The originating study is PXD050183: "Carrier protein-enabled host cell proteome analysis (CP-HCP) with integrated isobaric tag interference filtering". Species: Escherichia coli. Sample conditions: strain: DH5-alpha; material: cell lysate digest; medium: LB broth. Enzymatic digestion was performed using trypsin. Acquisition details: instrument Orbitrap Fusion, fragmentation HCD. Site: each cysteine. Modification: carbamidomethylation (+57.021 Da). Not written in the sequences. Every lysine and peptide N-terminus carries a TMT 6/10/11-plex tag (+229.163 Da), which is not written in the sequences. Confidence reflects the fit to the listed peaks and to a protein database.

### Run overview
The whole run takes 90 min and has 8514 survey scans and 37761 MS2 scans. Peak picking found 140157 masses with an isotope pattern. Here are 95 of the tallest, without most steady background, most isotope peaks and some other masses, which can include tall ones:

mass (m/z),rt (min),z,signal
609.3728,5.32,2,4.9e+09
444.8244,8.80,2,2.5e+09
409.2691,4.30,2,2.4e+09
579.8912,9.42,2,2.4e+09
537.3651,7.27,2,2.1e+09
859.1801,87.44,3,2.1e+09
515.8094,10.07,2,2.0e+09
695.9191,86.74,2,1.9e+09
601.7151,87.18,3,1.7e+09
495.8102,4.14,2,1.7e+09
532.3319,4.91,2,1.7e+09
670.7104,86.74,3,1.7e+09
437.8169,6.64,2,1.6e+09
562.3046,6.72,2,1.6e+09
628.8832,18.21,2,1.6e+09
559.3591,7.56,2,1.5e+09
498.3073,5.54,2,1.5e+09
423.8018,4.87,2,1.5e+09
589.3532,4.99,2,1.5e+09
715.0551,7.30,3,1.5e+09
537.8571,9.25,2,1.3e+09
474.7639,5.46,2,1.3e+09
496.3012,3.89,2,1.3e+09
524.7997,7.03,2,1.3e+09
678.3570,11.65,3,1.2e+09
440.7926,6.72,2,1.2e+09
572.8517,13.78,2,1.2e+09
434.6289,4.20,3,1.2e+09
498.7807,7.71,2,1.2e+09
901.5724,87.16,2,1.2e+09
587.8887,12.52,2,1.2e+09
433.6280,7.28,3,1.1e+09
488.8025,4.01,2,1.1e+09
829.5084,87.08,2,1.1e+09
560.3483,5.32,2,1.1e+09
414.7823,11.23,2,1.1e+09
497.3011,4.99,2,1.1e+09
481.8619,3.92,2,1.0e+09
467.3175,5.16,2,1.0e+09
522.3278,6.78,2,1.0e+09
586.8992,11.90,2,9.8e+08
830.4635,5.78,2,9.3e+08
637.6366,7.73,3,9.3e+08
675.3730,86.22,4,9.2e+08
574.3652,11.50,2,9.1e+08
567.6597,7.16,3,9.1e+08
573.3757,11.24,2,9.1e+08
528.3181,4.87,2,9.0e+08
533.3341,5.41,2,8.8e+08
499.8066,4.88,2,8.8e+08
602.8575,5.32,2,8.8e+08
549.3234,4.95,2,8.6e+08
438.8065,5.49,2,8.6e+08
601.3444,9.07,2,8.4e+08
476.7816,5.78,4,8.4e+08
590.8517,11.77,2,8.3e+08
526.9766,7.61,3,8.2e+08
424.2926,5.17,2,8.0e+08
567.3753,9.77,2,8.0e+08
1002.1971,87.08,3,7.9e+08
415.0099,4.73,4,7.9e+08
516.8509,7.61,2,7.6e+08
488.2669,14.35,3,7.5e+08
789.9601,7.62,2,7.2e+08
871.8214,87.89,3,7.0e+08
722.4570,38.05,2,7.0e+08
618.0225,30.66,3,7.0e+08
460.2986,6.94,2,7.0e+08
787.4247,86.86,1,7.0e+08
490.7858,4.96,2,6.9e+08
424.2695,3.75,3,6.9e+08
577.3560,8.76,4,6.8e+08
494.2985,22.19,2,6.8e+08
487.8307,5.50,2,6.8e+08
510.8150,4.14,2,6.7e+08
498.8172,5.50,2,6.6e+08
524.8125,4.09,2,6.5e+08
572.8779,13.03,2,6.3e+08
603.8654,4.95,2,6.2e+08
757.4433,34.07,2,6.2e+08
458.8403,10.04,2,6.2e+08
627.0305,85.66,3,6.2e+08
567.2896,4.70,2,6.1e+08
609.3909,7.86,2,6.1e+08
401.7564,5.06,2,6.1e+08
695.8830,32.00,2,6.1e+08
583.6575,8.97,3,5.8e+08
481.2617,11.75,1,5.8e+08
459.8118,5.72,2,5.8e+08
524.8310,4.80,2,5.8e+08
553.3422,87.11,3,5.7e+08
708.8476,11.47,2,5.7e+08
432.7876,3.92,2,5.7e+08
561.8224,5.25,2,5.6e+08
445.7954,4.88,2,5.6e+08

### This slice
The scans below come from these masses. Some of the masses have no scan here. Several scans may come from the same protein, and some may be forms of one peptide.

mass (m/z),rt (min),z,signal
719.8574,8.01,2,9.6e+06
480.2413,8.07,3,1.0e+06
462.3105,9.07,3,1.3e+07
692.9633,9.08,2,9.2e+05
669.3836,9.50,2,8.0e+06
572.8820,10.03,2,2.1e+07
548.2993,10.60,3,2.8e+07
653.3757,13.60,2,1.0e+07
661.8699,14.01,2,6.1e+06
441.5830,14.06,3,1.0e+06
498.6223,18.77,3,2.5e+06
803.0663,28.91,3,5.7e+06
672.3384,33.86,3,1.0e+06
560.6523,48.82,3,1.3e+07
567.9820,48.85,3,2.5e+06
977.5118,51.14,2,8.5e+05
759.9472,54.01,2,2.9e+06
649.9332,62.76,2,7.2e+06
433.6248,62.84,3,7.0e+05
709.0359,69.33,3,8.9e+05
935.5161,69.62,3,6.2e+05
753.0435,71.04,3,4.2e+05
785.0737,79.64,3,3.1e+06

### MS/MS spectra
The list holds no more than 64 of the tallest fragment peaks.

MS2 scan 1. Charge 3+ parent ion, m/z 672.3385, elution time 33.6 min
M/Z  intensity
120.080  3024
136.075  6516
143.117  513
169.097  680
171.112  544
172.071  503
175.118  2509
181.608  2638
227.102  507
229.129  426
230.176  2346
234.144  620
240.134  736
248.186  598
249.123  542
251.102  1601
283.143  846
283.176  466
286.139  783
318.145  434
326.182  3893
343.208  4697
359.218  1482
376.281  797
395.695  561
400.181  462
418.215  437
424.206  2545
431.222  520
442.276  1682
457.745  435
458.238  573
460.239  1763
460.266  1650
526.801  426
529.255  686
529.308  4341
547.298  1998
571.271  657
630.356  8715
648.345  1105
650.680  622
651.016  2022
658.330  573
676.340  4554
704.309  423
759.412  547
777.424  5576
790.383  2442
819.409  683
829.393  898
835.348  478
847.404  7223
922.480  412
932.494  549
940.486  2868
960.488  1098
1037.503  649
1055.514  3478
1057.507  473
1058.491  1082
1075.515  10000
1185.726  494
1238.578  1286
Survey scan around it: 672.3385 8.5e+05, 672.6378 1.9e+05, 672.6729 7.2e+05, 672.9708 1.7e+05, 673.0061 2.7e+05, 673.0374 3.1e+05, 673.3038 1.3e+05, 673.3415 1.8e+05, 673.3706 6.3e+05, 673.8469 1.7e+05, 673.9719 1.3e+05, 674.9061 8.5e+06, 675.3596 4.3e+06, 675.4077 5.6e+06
Fragment annotation: immonium F 120.08, immonium Y 136.08, internal-GL-CO 143.12, internal-PA 169.10, internal-GL 171.11, internal-NG 172.07, y(1)+ 175.12, y(2)-NH3+ 229.13, internal-FT 249.12, internal-GLD 286.14, y(3)-NH3+ 326.18, y(3)+ 343.21, b(1)+ 359.22, internal-NGLD 400.18, y(4)+ 442.28, b(2)+ 460.27, y(5)+ 529.31, b(3)+ 547.30, y(6)+ 630.36, a(4)+ 648.35, b(4)-H2O+ 658.33, b(4)+ 676.34, y(7)-H2O+ 759.41, y(7)+ 777.42, b(5)+ 790.38, a(6)+ 819.41, b(6)-H2O+ 829.39, b(6)+ 847.40, y(8)-H2O+ 922.48, a(7)+ 932.49, y(8)+ 940.49, b(7)+ 960.49, y(9)-H2O+ 1037.50, y(9)+ 1055.51, b(8)-H2O+ 1057.51, b(8)-NH3+ 1058.49, b(8)+ 1075.52, b(9)+ 1238.58
Peptide: ETSENGLDYFTSVPAR
Estimated confidence: 0.99

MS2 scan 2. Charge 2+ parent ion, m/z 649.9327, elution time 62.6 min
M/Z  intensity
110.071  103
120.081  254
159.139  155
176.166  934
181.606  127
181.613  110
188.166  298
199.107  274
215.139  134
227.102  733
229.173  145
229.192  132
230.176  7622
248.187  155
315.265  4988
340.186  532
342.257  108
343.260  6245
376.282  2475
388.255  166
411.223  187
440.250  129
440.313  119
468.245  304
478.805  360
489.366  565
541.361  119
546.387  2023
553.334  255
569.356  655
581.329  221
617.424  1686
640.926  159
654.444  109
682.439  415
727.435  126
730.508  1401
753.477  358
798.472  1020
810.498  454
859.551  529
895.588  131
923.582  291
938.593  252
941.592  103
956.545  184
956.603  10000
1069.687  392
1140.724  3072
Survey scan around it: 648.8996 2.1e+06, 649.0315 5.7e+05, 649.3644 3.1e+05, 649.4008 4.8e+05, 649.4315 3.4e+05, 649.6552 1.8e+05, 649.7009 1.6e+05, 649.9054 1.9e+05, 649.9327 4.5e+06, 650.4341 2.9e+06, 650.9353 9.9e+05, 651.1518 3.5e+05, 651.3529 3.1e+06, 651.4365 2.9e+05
Fragment annotation: internal-PE-CO 199.11, internal-PE 227.10, a(1)+ 315.27, b(1)+ 343.26, y(1)+ 376.28, b(2)+ 440.31, y(7)++ 478.81, y(2)+ 489.37, a(3)+ 541.36, y(3)+ 546.39, b(3)+ 569.36, y(4)+ 617.42, precursor-H2O++ 640.93, a(4)+ 654.44, b(4)+ 682.44, y(5)+ 730.51, b(5)+ 753.48, b(6)+ 810.50, y(6)+ 859.55, a(7)+ 895.59, b(7)+ 923.58, y(7)-H2O+ 938.59, y(7)+ 956.60
Peptide: IPELAGIK
Estimated confidence: 0.99

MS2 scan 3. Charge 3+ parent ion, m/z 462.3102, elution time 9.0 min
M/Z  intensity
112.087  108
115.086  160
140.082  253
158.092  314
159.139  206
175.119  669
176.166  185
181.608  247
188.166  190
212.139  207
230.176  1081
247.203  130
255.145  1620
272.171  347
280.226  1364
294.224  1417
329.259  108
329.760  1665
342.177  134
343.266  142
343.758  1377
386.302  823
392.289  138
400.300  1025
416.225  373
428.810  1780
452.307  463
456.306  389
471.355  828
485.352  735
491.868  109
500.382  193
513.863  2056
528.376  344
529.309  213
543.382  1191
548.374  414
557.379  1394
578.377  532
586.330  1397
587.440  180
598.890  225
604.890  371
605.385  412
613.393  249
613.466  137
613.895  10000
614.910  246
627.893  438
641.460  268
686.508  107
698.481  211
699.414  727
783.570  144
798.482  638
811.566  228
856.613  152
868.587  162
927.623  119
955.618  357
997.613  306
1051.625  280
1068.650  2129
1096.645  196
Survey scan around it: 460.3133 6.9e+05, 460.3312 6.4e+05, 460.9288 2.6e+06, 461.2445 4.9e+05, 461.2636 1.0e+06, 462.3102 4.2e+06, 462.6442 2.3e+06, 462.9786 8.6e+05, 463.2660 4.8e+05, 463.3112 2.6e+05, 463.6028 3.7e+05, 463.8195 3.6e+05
Fragment annotation: immonium R-NH3 112.09, y(1)-NH3+ 158.09, y(1)+ 175.12, y(2)-NH3+ 255.15, y(2)+ 272.17, b(1)++ 294.22, y(3)-NH3+ 342.18, b(2)++ 343.76, b(3)++ 400.30, y(4)+ 416.23, b(4)++ 428.81, precursor-H2O+++ 456.31, b(5)++ 485.35, b(6)++ 513.86, y(5)+ 529.31, b(7)-H2O++ 548.37, b(7)++ 557.38, y(6)+ 586.33, b(1)+ 587.44, b(2)+ 686.51, y(7)+ 699.41, y(8)+ 798.48, b(4)+ 856.61
Peptide: KVIGIGSPR
Estimated confidence: 0.99

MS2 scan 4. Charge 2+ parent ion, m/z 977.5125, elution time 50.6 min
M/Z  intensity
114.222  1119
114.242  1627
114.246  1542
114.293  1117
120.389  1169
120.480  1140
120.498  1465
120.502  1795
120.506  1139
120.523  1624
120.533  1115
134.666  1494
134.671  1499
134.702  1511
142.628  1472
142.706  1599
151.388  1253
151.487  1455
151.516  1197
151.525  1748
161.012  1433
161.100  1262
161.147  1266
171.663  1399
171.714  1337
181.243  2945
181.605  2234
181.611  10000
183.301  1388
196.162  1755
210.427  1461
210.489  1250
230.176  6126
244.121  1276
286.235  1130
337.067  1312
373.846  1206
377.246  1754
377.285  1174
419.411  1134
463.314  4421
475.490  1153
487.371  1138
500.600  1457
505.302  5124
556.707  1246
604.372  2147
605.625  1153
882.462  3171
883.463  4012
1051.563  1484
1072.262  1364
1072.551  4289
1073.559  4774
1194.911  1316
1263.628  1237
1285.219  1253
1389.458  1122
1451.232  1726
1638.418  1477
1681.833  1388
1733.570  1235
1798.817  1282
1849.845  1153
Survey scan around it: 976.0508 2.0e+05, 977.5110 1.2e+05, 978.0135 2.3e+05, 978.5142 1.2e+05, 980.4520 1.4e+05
Fragment annotation: b(1)+ 377.25, y(2)+ 463.31, b(2)+ 505.30, b(3)+ 604.37, b(5)+ 882.46, y(7)+ 1072.55, y(7)+ M+1 1073.56
Peptide: FQVYDPAYYDSK
Estimated confidence: 0.50

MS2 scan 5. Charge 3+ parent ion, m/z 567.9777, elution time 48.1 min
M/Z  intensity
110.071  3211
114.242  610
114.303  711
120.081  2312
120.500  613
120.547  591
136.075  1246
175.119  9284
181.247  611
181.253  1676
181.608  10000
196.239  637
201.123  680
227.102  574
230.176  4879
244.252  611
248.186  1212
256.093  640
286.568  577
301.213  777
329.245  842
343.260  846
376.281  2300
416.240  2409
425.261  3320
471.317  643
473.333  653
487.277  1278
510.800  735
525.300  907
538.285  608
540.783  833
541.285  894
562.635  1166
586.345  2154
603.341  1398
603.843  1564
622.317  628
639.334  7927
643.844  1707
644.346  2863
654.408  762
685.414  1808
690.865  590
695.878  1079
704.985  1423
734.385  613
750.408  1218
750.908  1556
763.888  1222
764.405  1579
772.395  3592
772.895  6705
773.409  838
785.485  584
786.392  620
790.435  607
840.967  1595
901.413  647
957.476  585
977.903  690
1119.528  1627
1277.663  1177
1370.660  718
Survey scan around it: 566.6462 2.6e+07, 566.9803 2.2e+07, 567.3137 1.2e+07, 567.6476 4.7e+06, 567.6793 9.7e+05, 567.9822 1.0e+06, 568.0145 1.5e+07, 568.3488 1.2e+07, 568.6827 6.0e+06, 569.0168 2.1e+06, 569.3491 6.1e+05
Fragment annotation: immonium H 110.07, y(1)+ 175.12, b(1)+ 301.21, b(2)+ 416.24, y(3)+ 425.26, b(3)+ 487.28, b(4)+ 586.35, y(11)++ 643.84, b(5)+ 685.41, b(12)++ 764.41, y(7)-NH3+ 901.41, b(10)+ 1277.66
Peptide: ADAVVVLENDLHR with a sodium ion in place of a proton (+21.982 Da); the site is not settled
Estimated confidence: 0.90

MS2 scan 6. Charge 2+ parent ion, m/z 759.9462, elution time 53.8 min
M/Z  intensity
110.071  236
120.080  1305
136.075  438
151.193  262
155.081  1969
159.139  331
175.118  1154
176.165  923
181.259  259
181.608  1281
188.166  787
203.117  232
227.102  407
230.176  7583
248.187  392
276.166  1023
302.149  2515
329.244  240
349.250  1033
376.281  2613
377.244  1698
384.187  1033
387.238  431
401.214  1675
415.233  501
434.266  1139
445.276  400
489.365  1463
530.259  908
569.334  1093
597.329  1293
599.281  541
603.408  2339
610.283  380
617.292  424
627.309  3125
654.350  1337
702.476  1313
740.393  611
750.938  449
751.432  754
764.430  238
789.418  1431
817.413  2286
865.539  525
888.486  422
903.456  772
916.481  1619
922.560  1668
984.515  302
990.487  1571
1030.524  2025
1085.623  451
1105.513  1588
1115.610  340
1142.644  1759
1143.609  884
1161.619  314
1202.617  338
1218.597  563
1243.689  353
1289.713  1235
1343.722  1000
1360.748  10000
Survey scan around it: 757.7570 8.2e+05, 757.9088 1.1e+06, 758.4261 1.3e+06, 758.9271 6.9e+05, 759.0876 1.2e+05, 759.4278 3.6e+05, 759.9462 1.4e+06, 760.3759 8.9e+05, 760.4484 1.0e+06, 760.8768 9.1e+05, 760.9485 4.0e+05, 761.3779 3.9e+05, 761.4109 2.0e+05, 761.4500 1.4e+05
Fragment annotation: immonium F 120.08, immonium Y 136.08, a(1)+ 349.25, y(1)+ 376.28, b(1)+ 377.24, b(2)+ 434.27, y(2)+ 489.37, a(3)+ 569.33, b(3)+ 597.33, y(3)+ 603.41, b(4)+ 654.35, y(4)+ 702.48, precursor-H2O++ 750.94, precursor-NH3++ 751.43, a(5)+ 789.42, b(5)+ 817.41, y(5)+ 865.54, a(6)+ 888.49, b(6)+ 916.48, y(6)+ 922.56, b(7)+ 1030.52, y(7)+ 1085.62, a(8)+ 1115.61, y(8)+ 1142.64, b(8)+ 1143.61
Peptide: FGYGYVNLK
Estimated confidence: 0.99

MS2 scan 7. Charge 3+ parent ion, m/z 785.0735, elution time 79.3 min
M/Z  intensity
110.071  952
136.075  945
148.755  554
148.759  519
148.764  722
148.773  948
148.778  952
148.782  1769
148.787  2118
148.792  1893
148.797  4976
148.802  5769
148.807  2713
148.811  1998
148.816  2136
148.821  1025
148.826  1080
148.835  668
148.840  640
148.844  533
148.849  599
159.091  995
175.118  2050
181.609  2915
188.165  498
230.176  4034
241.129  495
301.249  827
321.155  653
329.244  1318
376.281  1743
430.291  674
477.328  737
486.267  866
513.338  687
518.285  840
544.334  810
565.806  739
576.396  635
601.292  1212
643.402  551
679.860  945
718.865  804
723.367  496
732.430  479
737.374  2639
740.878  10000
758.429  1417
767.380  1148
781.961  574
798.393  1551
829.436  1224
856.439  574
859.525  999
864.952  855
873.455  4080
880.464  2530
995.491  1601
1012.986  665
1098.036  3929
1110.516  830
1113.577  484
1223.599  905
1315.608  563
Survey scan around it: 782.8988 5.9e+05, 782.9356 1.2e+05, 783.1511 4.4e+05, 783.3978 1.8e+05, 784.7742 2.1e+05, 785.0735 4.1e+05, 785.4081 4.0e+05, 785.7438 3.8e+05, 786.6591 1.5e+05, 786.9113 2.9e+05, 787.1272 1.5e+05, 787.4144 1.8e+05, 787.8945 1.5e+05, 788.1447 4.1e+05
Fragment annotation: immonium Y 136.08, immonium W 159.09, y(1)+ 175.12, a(1)+ 301.25, y(2)-NH3+ 321.16, b(1)+ 329.24, b(2)+ 430.29, internal-DTRL 486.27, b(3)+ 544.33, b(8)++ 565.81, b(4)+ 643.40, b(10)++ 679.86, b(11)++ 737.37, y(12)++ 740.88, b(5)+ 758.43, y(6)+ 767.38, y(13)++ 798.39, b(13)++ 829.44, b(6)-NH3+ 856.44, b(14)++ 864.95, b(6)+ 873.46, y(7)+ 880.46, y(8)+ 995.49, y(17)++ 1012.99, y(9)+ 1110.52, b(8)-NH3+ 1113.58, y(10)+ 1223.60
Peptide: VTNVDDTRLDDIAAWTYR
Estimated confidence: 0.99

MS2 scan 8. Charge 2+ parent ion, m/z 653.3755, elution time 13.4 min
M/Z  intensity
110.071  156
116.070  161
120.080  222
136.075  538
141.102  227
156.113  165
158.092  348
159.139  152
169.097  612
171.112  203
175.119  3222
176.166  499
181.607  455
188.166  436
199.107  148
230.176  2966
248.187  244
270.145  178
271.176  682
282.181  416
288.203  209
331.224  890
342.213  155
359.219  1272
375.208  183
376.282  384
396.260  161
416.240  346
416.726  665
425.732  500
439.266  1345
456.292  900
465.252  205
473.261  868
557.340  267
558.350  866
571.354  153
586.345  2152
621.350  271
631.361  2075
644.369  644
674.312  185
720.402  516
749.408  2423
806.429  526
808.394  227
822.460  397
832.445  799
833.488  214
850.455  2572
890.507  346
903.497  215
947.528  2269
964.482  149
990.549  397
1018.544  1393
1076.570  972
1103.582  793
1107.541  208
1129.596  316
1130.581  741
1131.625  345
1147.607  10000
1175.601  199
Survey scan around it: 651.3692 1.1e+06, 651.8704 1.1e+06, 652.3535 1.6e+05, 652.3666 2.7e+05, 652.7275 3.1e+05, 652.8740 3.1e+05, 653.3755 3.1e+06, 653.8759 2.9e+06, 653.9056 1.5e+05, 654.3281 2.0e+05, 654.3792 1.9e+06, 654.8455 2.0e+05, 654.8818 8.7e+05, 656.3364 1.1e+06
Fragment annotation: immonium Y 136.08, internal-PA-CO 141.10, y(1)-NH3+ 158.09, internal-PA 169.10, internal-GI 171.11, y(1)+ 175.12, internal-TP 199.11, internal-TPA 270.15, y(2)-NH3+ 271.18, internal-PAL 282.18, y(2)+ 288.20, a(1)+ 331.22, y(3)-NH3+ 342.21, b(1)+ 359.22, b(2)+ 416.24, y(4)-NH3+ 439.27, y(4)+ 456.29, b(3)+ 473.26, y(5)+ 557.34, b(4)+ 586.35, precursor-H2O++ 644.37, y(6)+ 720.40, b(5)+ 749.41, a(6)+ 822.46, b(6)-H2O+ 832.45, y(7)+ 833.49, b(6)+ 850.46, y(8)+ 890.51, y(9)+ 947.53, a(8)+ 990.55, b(8)+ 1018.54, b(9)+ 1131.63
Peptide: EGGIYTPALR
Estimated confidence: 0.99

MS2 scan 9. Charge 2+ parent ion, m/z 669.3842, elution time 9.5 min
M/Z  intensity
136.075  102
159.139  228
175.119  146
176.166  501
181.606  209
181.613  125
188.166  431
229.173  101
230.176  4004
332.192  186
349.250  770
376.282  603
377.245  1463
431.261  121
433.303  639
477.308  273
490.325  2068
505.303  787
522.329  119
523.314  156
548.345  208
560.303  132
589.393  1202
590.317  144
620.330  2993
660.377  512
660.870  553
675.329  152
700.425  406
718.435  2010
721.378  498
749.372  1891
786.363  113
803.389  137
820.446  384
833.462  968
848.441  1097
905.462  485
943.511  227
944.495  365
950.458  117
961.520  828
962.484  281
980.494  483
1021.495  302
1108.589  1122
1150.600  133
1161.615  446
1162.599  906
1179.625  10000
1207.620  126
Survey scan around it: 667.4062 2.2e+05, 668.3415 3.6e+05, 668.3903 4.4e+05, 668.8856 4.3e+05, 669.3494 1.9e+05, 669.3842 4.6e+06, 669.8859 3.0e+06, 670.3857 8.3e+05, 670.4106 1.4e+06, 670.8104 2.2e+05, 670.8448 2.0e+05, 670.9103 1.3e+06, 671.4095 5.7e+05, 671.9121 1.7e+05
Fragment annotation: a(1)+ 349.25, y(1)+ 376.28, b(1)+ 377.25, y(2)+ 433.30, a(2)+ 477.31, y(3)+ 490.33, b(2)+ 505.30, y(4)+ 589.39, b(3)+ 620.33, precursor-H2O++ 660.38, precursor-NH3++ 660.87, y(5)-H2O+ 700.43, y(5)+ 718.44, a(4)+ 721.38, b(4)+ 749.37, a(5)+ 820.45, y(6)+ 833.46, b(5)+ 848.44, b(6)+ 905.46, y(7)-H2O+ 943.51, y(7)-NH3+ 944.50, y(7)+ 961.52, b(7)+ 962.48
Peptide: FQDEVGGK
Estimated confidence: 0.99

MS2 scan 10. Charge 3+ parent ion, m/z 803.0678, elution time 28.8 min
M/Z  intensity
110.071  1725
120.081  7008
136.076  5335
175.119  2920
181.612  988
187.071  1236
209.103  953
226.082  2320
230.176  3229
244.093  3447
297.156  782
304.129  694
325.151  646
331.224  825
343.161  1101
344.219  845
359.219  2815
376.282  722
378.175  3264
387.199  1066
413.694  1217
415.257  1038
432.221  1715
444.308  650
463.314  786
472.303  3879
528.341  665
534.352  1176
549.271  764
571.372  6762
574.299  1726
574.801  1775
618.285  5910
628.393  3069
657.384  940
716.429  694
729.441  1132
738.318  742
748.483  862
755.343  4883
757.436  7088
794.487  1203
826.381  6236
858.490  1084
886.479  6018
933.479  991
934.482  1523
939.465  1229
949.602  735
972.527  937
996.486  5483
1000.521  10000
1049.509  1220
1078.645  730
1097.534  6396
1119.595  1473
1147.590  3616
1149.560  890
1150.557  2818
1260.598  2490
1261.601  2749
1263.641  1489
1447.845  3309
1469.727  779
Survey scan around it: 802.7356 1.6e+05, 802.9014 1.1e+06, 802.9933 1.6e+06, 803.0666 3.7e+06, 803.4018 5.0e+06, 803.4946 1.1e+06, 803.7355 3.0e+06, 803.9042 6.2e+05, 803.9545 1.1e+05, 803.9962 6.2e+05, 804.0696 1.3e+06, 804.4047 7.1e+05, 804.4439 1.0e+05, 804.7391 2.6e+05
Fragment annotation: immonium H 110.07, immonium F 120.08, immonium Y 136.08, y(1)+ 175.12, internal-GE 187.07, internal-AH 209.10, internal-EN-H2O 226.08, internal-EN 244.09, y(6)++ 378.18, y(7)++ 413.69, y(3)+ 432.22, y(10)++ 549.27, y(5)+ 618.29, b(4)+ 628.39, y(6)-NH3+ 738.32, y(6)+ 755.34, b(5)+ 757.44, y(7)+ 826.38, b(6)+ 886.48, y(8)+ 939.47, a(7)+ 972.53, y(9)+ 996.49, b(7)+ 1000.52, y(10)+ 1097.53, a(8)+ 1119.60, b(8)+ 1147.59, y(11)+ 1260.60, y(11)+ M+1 1261.60
Peptide: ELVGEENFYTGIAHGEQER
Estimated confidence: 0.99

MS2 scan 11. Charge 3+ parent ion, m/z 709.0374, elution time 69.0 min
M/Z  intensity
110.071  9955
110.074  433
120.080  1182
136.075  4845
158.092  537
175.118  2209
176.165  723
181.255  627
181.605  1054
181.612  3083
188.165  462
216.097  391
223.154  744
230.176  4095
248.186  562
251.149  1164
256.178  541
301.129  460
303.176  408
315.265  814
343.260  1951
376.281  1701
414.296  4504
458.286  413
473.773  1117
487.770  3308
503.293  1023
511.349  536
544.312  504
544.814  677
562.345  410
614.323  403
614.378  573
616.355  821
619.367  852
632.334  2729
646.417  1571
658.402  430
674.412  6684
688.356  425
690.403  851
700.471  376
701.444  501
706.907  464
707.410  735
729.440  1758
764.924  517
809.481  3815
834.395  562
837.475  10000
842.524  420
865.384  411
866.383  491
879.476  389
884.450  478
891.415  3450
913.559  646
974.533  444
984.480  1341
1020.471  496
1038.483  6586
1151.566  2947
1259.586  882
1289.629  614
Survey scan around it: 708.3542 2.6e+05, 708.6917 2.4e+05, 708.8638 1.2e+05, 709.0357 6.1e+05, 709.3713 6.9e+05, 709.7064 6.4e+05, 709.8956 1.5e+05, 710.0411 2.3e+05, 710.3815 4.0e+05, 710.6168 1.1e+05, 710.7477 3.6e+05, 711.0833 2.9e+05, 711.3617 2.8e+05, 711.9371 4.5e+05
Fragment annotation: immonium H 110.07, immonium F 120.08, immonium Y 136.08, y(1)-NH3+ 158.09, y(1)+ 175.12, internal-SQ 216.10, internal-HL-CO 223.15, internal-HL 251.15, internal-YH 301.13, y(2)+ 303.18, a(1)+ 315.27, b(1)+ 343.26, b(2)+ 414.30, b(6)++ 487.77, y(4)+ 503.29, b(3)+ 511.35, b(7)++ 544.31, b(7)++ M+1 544.81, y(5)-H2O+ 614.32, y(5)+ 632.33, a(4)+ 646.42, b(4)+ 674.41, a(5)+ 809.48, y(7)+ 834.40, b(5)+ 837.48, y(8)+ 891.42, b(6)+ 974.53, y(9)-H2O+ 1020.47, y(9)+ 1038.48, y(10)+ 1151.57
Peptide: IAPYYHLFGSDELSQR
Estimated confidence: 0.99

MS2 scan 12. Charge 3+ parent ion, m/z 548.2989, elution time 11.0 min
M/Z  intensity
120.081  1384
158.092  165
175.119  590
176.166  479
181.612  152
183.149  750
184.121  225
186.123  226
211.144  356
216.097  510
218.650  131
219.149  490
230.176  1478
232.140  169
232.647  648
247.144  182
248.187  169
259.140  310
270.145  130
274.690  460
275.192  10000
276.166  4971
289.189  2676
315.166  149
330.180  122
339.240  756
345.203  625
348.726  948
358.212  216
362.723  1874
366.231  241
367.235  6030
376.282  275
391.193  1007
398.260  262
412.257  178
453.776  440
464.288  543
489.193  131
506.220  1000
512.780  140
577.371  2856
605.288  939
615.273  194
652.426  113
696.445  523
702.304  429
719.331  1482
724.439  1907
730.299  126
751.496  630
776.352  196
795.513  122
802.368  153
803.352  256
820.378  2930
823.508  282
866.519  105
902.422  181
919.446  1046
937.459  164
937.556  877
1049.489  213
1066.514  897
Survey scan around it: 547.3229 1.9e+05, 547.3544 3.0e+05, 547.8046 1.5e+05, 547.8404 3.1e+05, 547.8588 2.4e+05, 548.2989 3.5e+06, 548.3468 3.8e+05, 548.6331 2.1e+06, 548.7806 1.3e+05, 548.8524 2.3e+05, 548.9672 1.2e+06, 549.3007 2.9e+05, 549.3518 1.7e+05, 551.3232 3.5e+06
Fragment annotation: immonium F 120.08, y(1)-NH3+ 158.09, y(1)+ 175.12, internal-PL-CO 183.15, b(1)++ 184.12, internal-PL 211.14, internal-TN 216.10, internal-FV-CO 219.15, b(2)++ 232.65, internal-FV 247.14, y(2)-NH3+ 259.14, y(2)+ 276.17, b(3)++ 289.19, internal-VTN 315.17, a(1)+ 339.24, internal-PLF 358.21, b(4)++ 362.72, b(1)+ 367.24, y(3)+ 391.19, b(5)++ 412.26, b(6)-H2O++ 453.78, b(2)+ 464.29, y(4)-NH3+ 489.19, y(4)+ 506.22, b(3)+ 577.37, y(5)+ 605.29, a(4)+ 696.45, y(6)-NH3+ 702.30, y(6)+ 719.33, b(4)+ 724.44, a(5)+ 795.51, y(7)-H2O+ 802.37, y(7)-NH3+ 803.35, y(7)+ 820.38, b(5)+ 823.51, y(8)-NH3+ 902.42, y(8)+ 919.45, y(9)-NH3+ 1049.49, y(9)+ 1066.51
Peptide: HPLFVTNVDDTR
Estimated confidence: 0.99

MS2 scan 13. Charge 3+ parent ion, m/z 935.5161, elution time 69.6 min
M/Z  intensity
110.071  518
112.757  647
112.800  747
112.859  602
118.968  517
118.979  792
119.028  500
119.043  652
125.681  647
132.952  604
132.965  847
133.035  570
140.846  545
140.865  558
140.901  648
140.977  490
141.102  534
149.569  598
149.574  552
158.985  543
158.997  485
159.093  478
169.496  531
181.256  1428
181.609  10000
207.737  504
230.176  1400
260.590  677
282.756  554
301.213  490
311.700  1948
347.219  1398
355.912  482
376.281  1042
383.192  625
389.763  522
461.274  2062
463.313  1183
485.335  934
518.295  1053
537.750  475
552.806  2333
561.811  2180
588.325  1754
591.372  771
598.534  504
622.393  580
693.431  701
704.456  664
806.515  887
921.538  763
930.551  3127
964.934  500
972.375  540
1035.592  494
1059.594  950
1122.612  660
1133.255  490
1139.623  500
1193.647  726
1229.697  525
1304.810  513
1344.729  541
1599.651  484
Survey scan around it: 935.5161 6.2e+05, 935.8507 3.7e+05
Fragment annotation: immonium H 110.07, b(1)+ 301.21, b(4)++ 311.70, b(5)++ 347.22, y(1)+ 376.28, b(7)++ 461.27, y(2)+ 463.31, b(3)+ 485.34, b(8)++ 518.30, b(9)-H2O++ 552.81, b(9)++ 561.81, b(10)-H2O++ 588.33, y(3)+ 591.37, b(4)+ 622.39, b(5)+ 693.43, y(4)+ 704.46, b(6)+ 806.52, b(7)+ 921.54, y(6)+ 930.55, b(8)+ 1035.59, y(7)+ 1059.59, b(9)+ 1122.61, b(10)+ 1193.65, y(9)+ 1229.70, y(10)+ 1344.73
Peptide: AIAHALDNSAPAVDGIEPELQSK
Estimated confidence: 0.99

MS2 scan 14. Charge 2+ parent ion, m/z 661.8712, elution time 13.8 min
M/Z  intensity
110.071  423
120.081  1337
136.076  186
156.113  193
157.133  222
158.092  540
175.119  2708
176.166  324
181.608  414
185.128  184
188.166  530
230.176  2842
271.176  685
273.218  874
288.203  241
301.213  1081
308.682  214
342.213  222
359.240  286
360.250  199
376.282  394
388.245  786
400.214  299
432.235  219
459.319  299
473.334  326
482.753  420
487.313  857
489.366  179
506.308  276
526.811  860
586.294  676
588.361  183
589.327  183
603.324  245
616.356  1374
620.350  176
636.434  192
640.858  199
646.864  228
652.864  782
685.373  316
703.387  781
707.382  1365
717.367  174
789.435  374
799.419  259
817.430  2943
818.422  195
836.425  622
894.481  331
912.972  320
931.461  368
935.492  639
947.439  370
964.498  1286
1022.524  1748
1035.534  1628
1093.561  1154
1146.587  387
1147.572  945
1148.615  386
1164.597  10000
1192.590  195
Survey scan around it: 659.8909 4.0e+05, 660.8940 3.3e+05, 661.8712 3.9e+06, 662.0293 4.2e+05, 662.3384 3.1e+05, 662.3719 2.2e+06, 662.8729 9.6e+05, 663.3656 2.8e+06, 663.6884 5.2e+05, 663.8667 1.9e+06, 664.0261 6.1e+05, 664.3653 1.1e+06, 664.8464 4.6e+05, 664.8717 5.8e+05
Fragment annotation: immonium F 120.08, internal-AL-CO 157.13, y(1)-NH3+ 158.09, y(1)+ 175.12, internal-AL 185.13, y(2)-NH3+ 271.18, y(2)+ 288.20, y(3)-NH3+ 342.21, y(3)+ 359.24, a(2)+ 360.25, b(2)+ 388.25, a(3)+ 459.32, b(3)+ 487.31, y(4)+ 506.31, y(5)-NH3+ 603.32, b(4)+ 616.36, y(5)+ 620.35, precursor-H2O++ 652.86, b(5)-H2O+ 685.37, b(5)+ 703.39, y(6)+ 707.38, a(6)+ 789.44, b(6)-H2O+ 799.42, b(6)+ 817.43, y(7)-H2O+ 818.42, y(7)+ 836.43, y(8)+ 935.49, b(7)+ 964.50, y(9)+ 1022.52, b(8)+ 1035.53, b(9)+ 1148.62
Peptide: ASVESNFALR
Estimated confidence: 0.99

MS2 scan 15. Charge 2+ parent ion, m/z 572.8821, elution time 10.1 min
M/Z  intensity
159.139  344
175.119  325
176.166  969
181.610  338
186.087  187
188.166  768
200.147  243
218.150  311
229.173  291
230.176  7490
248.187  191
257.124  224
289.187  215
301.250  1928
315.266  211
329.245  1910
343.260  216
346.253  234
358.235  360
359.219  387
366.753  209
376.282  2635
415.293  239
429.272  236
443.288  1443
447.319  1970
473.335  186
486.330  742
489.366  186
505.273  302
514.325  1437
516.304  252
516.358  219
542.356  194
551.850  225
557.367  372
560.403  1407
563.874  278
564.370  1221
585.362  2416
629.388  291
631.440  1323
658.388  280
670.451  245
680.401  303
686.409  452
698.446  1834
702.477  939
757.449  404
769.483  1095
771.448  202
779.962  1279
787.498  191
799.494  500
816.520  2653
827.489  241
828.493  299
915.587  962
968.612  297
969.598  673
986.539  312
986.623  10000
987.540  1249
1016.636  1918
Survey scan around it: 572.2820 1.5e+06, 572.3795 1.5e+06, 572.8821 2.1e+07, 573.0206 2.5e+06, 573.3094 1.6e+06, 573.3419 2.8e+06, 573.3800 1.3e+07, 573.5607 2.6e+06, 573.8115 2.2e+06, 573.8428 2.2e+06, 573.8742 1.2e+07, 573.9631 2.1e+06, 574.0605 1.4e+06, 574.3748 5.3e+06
Fragment annotation: a(1)+ 301.25, b(1)+ 329.25, y(1)+ 376.28, a(2)+ 415.29, b(2)+ 443.29, y(2)+ 447.32, a(3)+ 486.33, b(3)+ 514.33, a(4)+ 557.37, y(3)+ 560.40, precursor-H2O++ 563.87, precursor-NH3++ 564.37, b(4)+ 585.36, y(4)+ 631.44, a(5)+ 670.45, b(5)+ 698.45, y(5)+ 702.48, b(6)+ 769.48, y(6)-NH3+ 799.49, y(6)+ 816.52
Peptide: VNAALAK
Estimated confidence: 0.98

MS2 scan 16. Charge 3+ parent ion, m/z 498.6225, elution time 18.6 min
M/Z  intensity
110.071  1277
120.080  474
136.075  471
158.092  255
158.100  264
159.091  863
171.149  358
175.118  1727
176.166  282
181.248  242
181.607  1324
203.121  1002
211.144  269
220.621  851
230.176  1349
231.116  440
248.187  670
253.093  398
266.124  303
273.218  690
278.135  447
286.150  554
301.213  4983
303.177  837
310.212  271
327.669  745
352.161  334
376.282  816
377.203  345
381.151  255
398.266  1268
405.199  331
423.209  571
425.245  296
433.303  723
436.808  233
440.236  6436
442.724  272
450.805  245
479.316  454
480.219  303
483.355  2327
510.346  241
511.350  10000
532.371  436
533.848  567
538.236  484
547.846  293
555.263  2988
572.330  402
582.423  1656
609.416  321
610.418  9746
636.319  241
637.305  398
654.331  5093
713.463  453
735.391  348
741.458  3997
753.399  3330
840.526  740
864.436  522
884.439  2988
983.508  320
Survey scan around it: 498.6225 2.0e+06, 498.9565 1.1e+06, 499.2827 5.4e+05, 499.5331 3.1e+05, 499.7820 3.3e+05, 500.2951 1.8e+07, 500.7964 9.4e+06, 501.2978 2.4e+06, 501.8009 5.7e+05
Fragment annotation: immonium H 110.07, y(1)-NH3+ 158.09, y(1)+ 175.12, internal-VM-CO 203.12, internal-PL 211.14, y(3)++ 220.62, internal-VM 231.12, internal-DH 253.09, internal-HQ 266.12, y(4)++ 278.14, y(2)-NH3+ 286.15, y(2)+ 303.18, internal-PLV 310.21, y(5)++ 327.67, internal-VDH 352.16, y(6)++ 377.20, internal-DHQ 381.15, y(3)-NH3+ 423.21, y(3)+ 440.24, y(7)++ 442.72, internal-VDHQ 480.22, y(4)-NH3+ 538.24, y(4)+ 555.26, b(4)+ 610.42, y(5)-H2O+ 636.32, y(5)-NH3+ 637.31, y(5)+ 654.33, y(6)-H2O+ 735.39, b(5)+ 741.46, y(6)+ 753.40, b(6)+ 840.53, y(7)+ 884.44, y(8)+ 983.51
Peptide: APLVMVVDHQR
Estimated confidence: 0.99

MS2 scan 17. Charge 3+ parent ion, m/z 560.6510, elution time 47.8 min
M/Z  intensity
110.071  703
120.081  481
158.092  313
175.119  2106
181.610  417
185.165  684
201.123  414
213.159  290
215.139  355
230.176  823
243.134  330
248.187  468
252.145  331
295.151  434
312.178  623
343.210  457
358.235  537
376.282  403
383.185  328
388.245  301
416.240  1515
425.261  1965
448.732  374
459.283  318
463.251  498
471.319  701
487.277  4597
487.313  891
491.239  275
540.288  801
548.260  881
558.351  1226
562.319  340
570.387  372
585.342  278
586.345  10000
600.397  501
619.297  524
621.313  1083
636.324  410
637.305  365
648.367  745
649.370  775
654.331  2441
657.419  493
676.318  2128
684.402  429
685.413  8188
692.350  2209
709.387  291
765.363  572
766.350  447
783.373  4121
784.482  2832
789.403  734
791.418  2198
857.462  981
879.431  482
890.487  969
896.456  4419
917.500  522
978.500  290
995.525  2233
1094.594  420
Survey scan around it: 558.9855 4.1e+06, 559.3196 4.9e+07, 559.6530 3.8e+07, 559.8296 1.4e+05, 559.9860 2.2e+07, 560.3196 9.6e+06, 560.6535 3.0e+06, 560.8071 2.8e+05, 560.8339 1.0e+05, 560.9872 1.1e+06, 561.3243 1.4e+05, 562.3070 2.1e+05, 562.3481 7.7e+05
Relative to scan 5, this peptide measures about 21.98 Da lighter. Recurring here: scan 5's b(5)+, y(1)+ and y(3)+.
Fragment annotation: immonium H 110.07, y(1)-NH3+ 158.09, y(1)+ 175.12, internal-VL-CO 185.17, internal-VL 213.16, internal-LE-CO 215.14, internal-LE 243.13, y(2)-NH3+ 295.15, y(2)+ 312.18, y(6)-H2O++ 383.19, y(3)+ 425.26, y(7)++ 448.73, y(4)+ 540.29, y(5)-H2O+ 636.32, y(5)-NH3+ 637.31, y(5)+ 654.33, b(5)+ 685.41, y(6)-H2O+ 765.36, y(6)-NH3+ 766.35, y(6)+ 783.37, b(6)+ 784.48, y(7)-NH3+ 879.43, y(7)+ 896.46, y(8)-NH3+ 978.50, y(8)+ 995.53, y(9)+ 1094.59
Peptide: ADAVVVLENDLHR
Estimated confidence: 0.99

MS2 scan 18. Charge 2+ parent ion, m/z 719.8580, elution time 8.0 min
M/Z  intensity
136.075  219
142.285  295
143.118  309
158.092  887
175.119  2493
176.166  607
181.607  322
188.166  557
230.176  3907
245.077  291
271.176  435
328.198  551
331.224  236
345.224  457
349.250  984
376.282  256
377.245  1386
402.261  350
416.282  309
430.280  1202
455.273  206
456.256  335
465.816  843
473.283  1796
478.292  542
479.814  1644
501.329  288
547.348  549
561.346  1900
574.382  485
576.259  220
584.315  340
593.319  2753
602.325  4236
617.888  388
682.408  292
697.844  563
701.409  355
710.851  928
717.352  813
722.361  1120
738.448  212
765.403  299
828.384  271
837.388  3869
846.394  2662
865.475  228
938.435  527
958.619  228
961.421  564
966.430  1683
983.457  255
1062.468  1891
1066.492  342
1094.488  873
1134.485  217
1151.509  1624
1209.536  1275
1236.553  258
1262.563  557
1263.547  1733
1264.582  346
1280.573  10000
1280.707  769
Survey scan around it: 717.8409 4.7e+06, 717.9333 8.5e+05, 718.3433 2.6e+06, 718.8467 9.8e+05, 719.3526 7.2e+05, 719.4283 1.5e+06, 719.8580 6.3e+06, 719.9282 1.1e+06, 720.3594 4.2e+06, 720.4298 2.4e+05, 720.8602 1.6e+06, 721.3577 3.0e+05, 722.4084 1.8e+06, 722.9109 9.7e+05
Fragment annotation: y(1)-NH3+ 158.09, y(1)+ 175.12, internal-DE 245.08, y(2)-NH3+ 271.18, y(3)-NH3+ 328.20, y(3)+ 345.22, a(1)+ 349.25, b(1)+ 377.25, y(4)-H2O+ 455.27, y(4)-NH3+ 456.26, y(4)+ 473.28, b(2)+ 478.29, y(5)-H2O+ 584.32, b(3)+ 593.32, y(5)+ 602.33, precursor-H2O++ 710.85, y(6)+ 717.35, b(4)+ 722.36, y(7)-H2O+ 828.38, b(5)+ 837.39, y(7)+ 846.39, a(6)+ 938.44, y(8)+ 961.42, b(6)+ 966.43, y(9)+ 1062.47, a(7)+ 1066.49, b(7)+ 1094.49, b(8)-NH3+ 1134.49, b(8)+ 1151.51, b(9)+ 1264.58
Peptide: FTDEDEQGLR
Estimated confidence: 0.99

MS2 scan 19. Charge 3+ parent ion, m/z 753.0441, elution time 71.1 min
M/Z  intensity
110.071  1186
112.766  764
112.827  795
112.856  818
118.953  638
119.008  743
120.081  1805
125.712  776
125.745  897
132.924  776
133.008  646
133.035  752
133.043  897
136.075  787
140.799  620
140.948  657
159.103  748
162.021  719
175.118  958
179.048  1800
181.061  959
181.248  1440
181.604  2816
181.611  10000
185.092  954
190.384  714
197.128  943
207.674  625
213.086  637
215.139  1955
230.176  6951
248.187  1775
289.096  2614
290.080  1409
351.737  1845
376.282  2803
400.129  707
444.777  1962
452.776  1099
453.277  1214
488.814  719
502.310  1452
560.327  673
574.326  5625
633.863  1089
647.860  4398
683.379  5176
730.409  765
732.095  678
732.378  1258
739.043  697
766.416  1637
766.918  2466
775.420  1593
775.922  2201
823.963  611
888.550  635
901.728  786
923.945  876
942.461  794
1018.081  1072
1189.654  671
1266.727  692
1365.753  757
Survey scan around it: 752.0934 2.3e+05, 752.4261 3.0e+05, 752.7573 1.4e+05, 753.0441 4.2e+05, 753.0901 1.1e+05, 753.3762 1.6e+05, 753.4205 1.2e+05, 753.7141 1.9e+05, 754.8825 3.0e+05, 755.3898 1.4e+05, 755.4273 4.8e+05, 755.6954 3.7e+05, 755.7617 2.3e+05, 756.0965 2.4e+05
Fragment annotation: immonium F 120.08, immonium C(cam) 133.04, y(1)+ 179.05, y(2)-NH3+ 290.08, b(3)++ 444.78, b(5)++ 574.33, b(6)++ 647.86, b(7)++ 683.38, b(9)-H2O++ 766.42, b(9)-NH3++ 766.92, b(9)++ 775.42, b(9)++ M+1 775.92, b(3)+ 888.55, b(7)+ 1365.75
Peptide: KWDMQFAPSICQQC
Estimated confidence: 0.70

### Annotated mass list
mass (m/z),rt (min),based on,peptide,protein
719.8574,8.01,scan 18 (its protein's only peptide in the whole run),FTDEDEQGLR,msrC (rests on one peptide)
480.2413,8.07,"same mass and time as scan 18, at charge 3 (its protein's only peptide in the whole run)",FTDEDEQGLR,msrC (rests on one peptide)
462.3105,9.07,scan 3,KVIGIGSPR,nuoG
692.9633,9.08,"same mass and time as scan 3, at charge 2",KVIGIGSPR,nuoG
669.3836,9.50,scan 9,FQDEVGGK,nuoG
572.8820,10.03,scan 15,VNAALAK,nuoG
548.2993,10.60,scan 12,HPLFVTNVDDTR,nuoG
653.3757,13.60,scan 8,EGGIYTPALR,nuoG
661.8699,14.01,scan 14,ASVESNFALR,nuoG
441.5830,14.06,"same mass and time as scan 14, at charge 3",ASVESNFALR,nuoG
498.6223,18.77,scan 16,APLVMVVDHQR,nuoG
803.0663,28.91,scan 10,ELVGEENFYTGIAHGEQER,nuoG
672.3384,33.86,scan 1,ETSENGLDYFTSVPAR,nuoG
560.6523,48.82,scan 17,ADAVVVLENDLHR,nuoG
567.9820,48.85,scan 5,"ADAVVVLENDLHR, carrying a sodium ion in place of a proton (+21.982 Da) at an undetermined site",nuoG
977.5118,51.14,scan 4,FQVYDPAYYDSK (uncertain),"nuoG, if the peptide is right"
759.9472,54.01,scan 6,FGYGYVNLK,nuoG
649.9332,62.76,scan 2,IPELAGIK,nuoG
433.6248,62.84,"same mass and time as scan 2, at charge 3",IPELAGIK,nuoG
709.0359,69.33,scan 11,IAPYYHLFGSDELSQR,nuoG
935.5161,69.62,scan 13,AIAHALDNSAPAVDGIEPELQSK,nuoG
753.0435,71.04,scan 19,KWDMQFAPSICQQC (uncertain),"nuoG, if the peptide is right"
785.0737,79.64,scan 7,VTNVDDTRLDDIAAWTYR,nuoG

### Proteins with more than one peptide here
- Scans 1, 2, 3, 5, 6, 7, 8, 9, 10, 11, 12, 13, 14, 15, 16 and 17: 15 peptides of NADH-quinone oxidoreductase subunit G (nuoG, Q8XCX2). These scans cover residues 268-276, 311-348, 358-367, 427-448, 460-482, 561-573, 580-597, 680-687, 768-775, 787-802 and 812-827 of its 908 residues. Scans 4 and 19 may belong here too.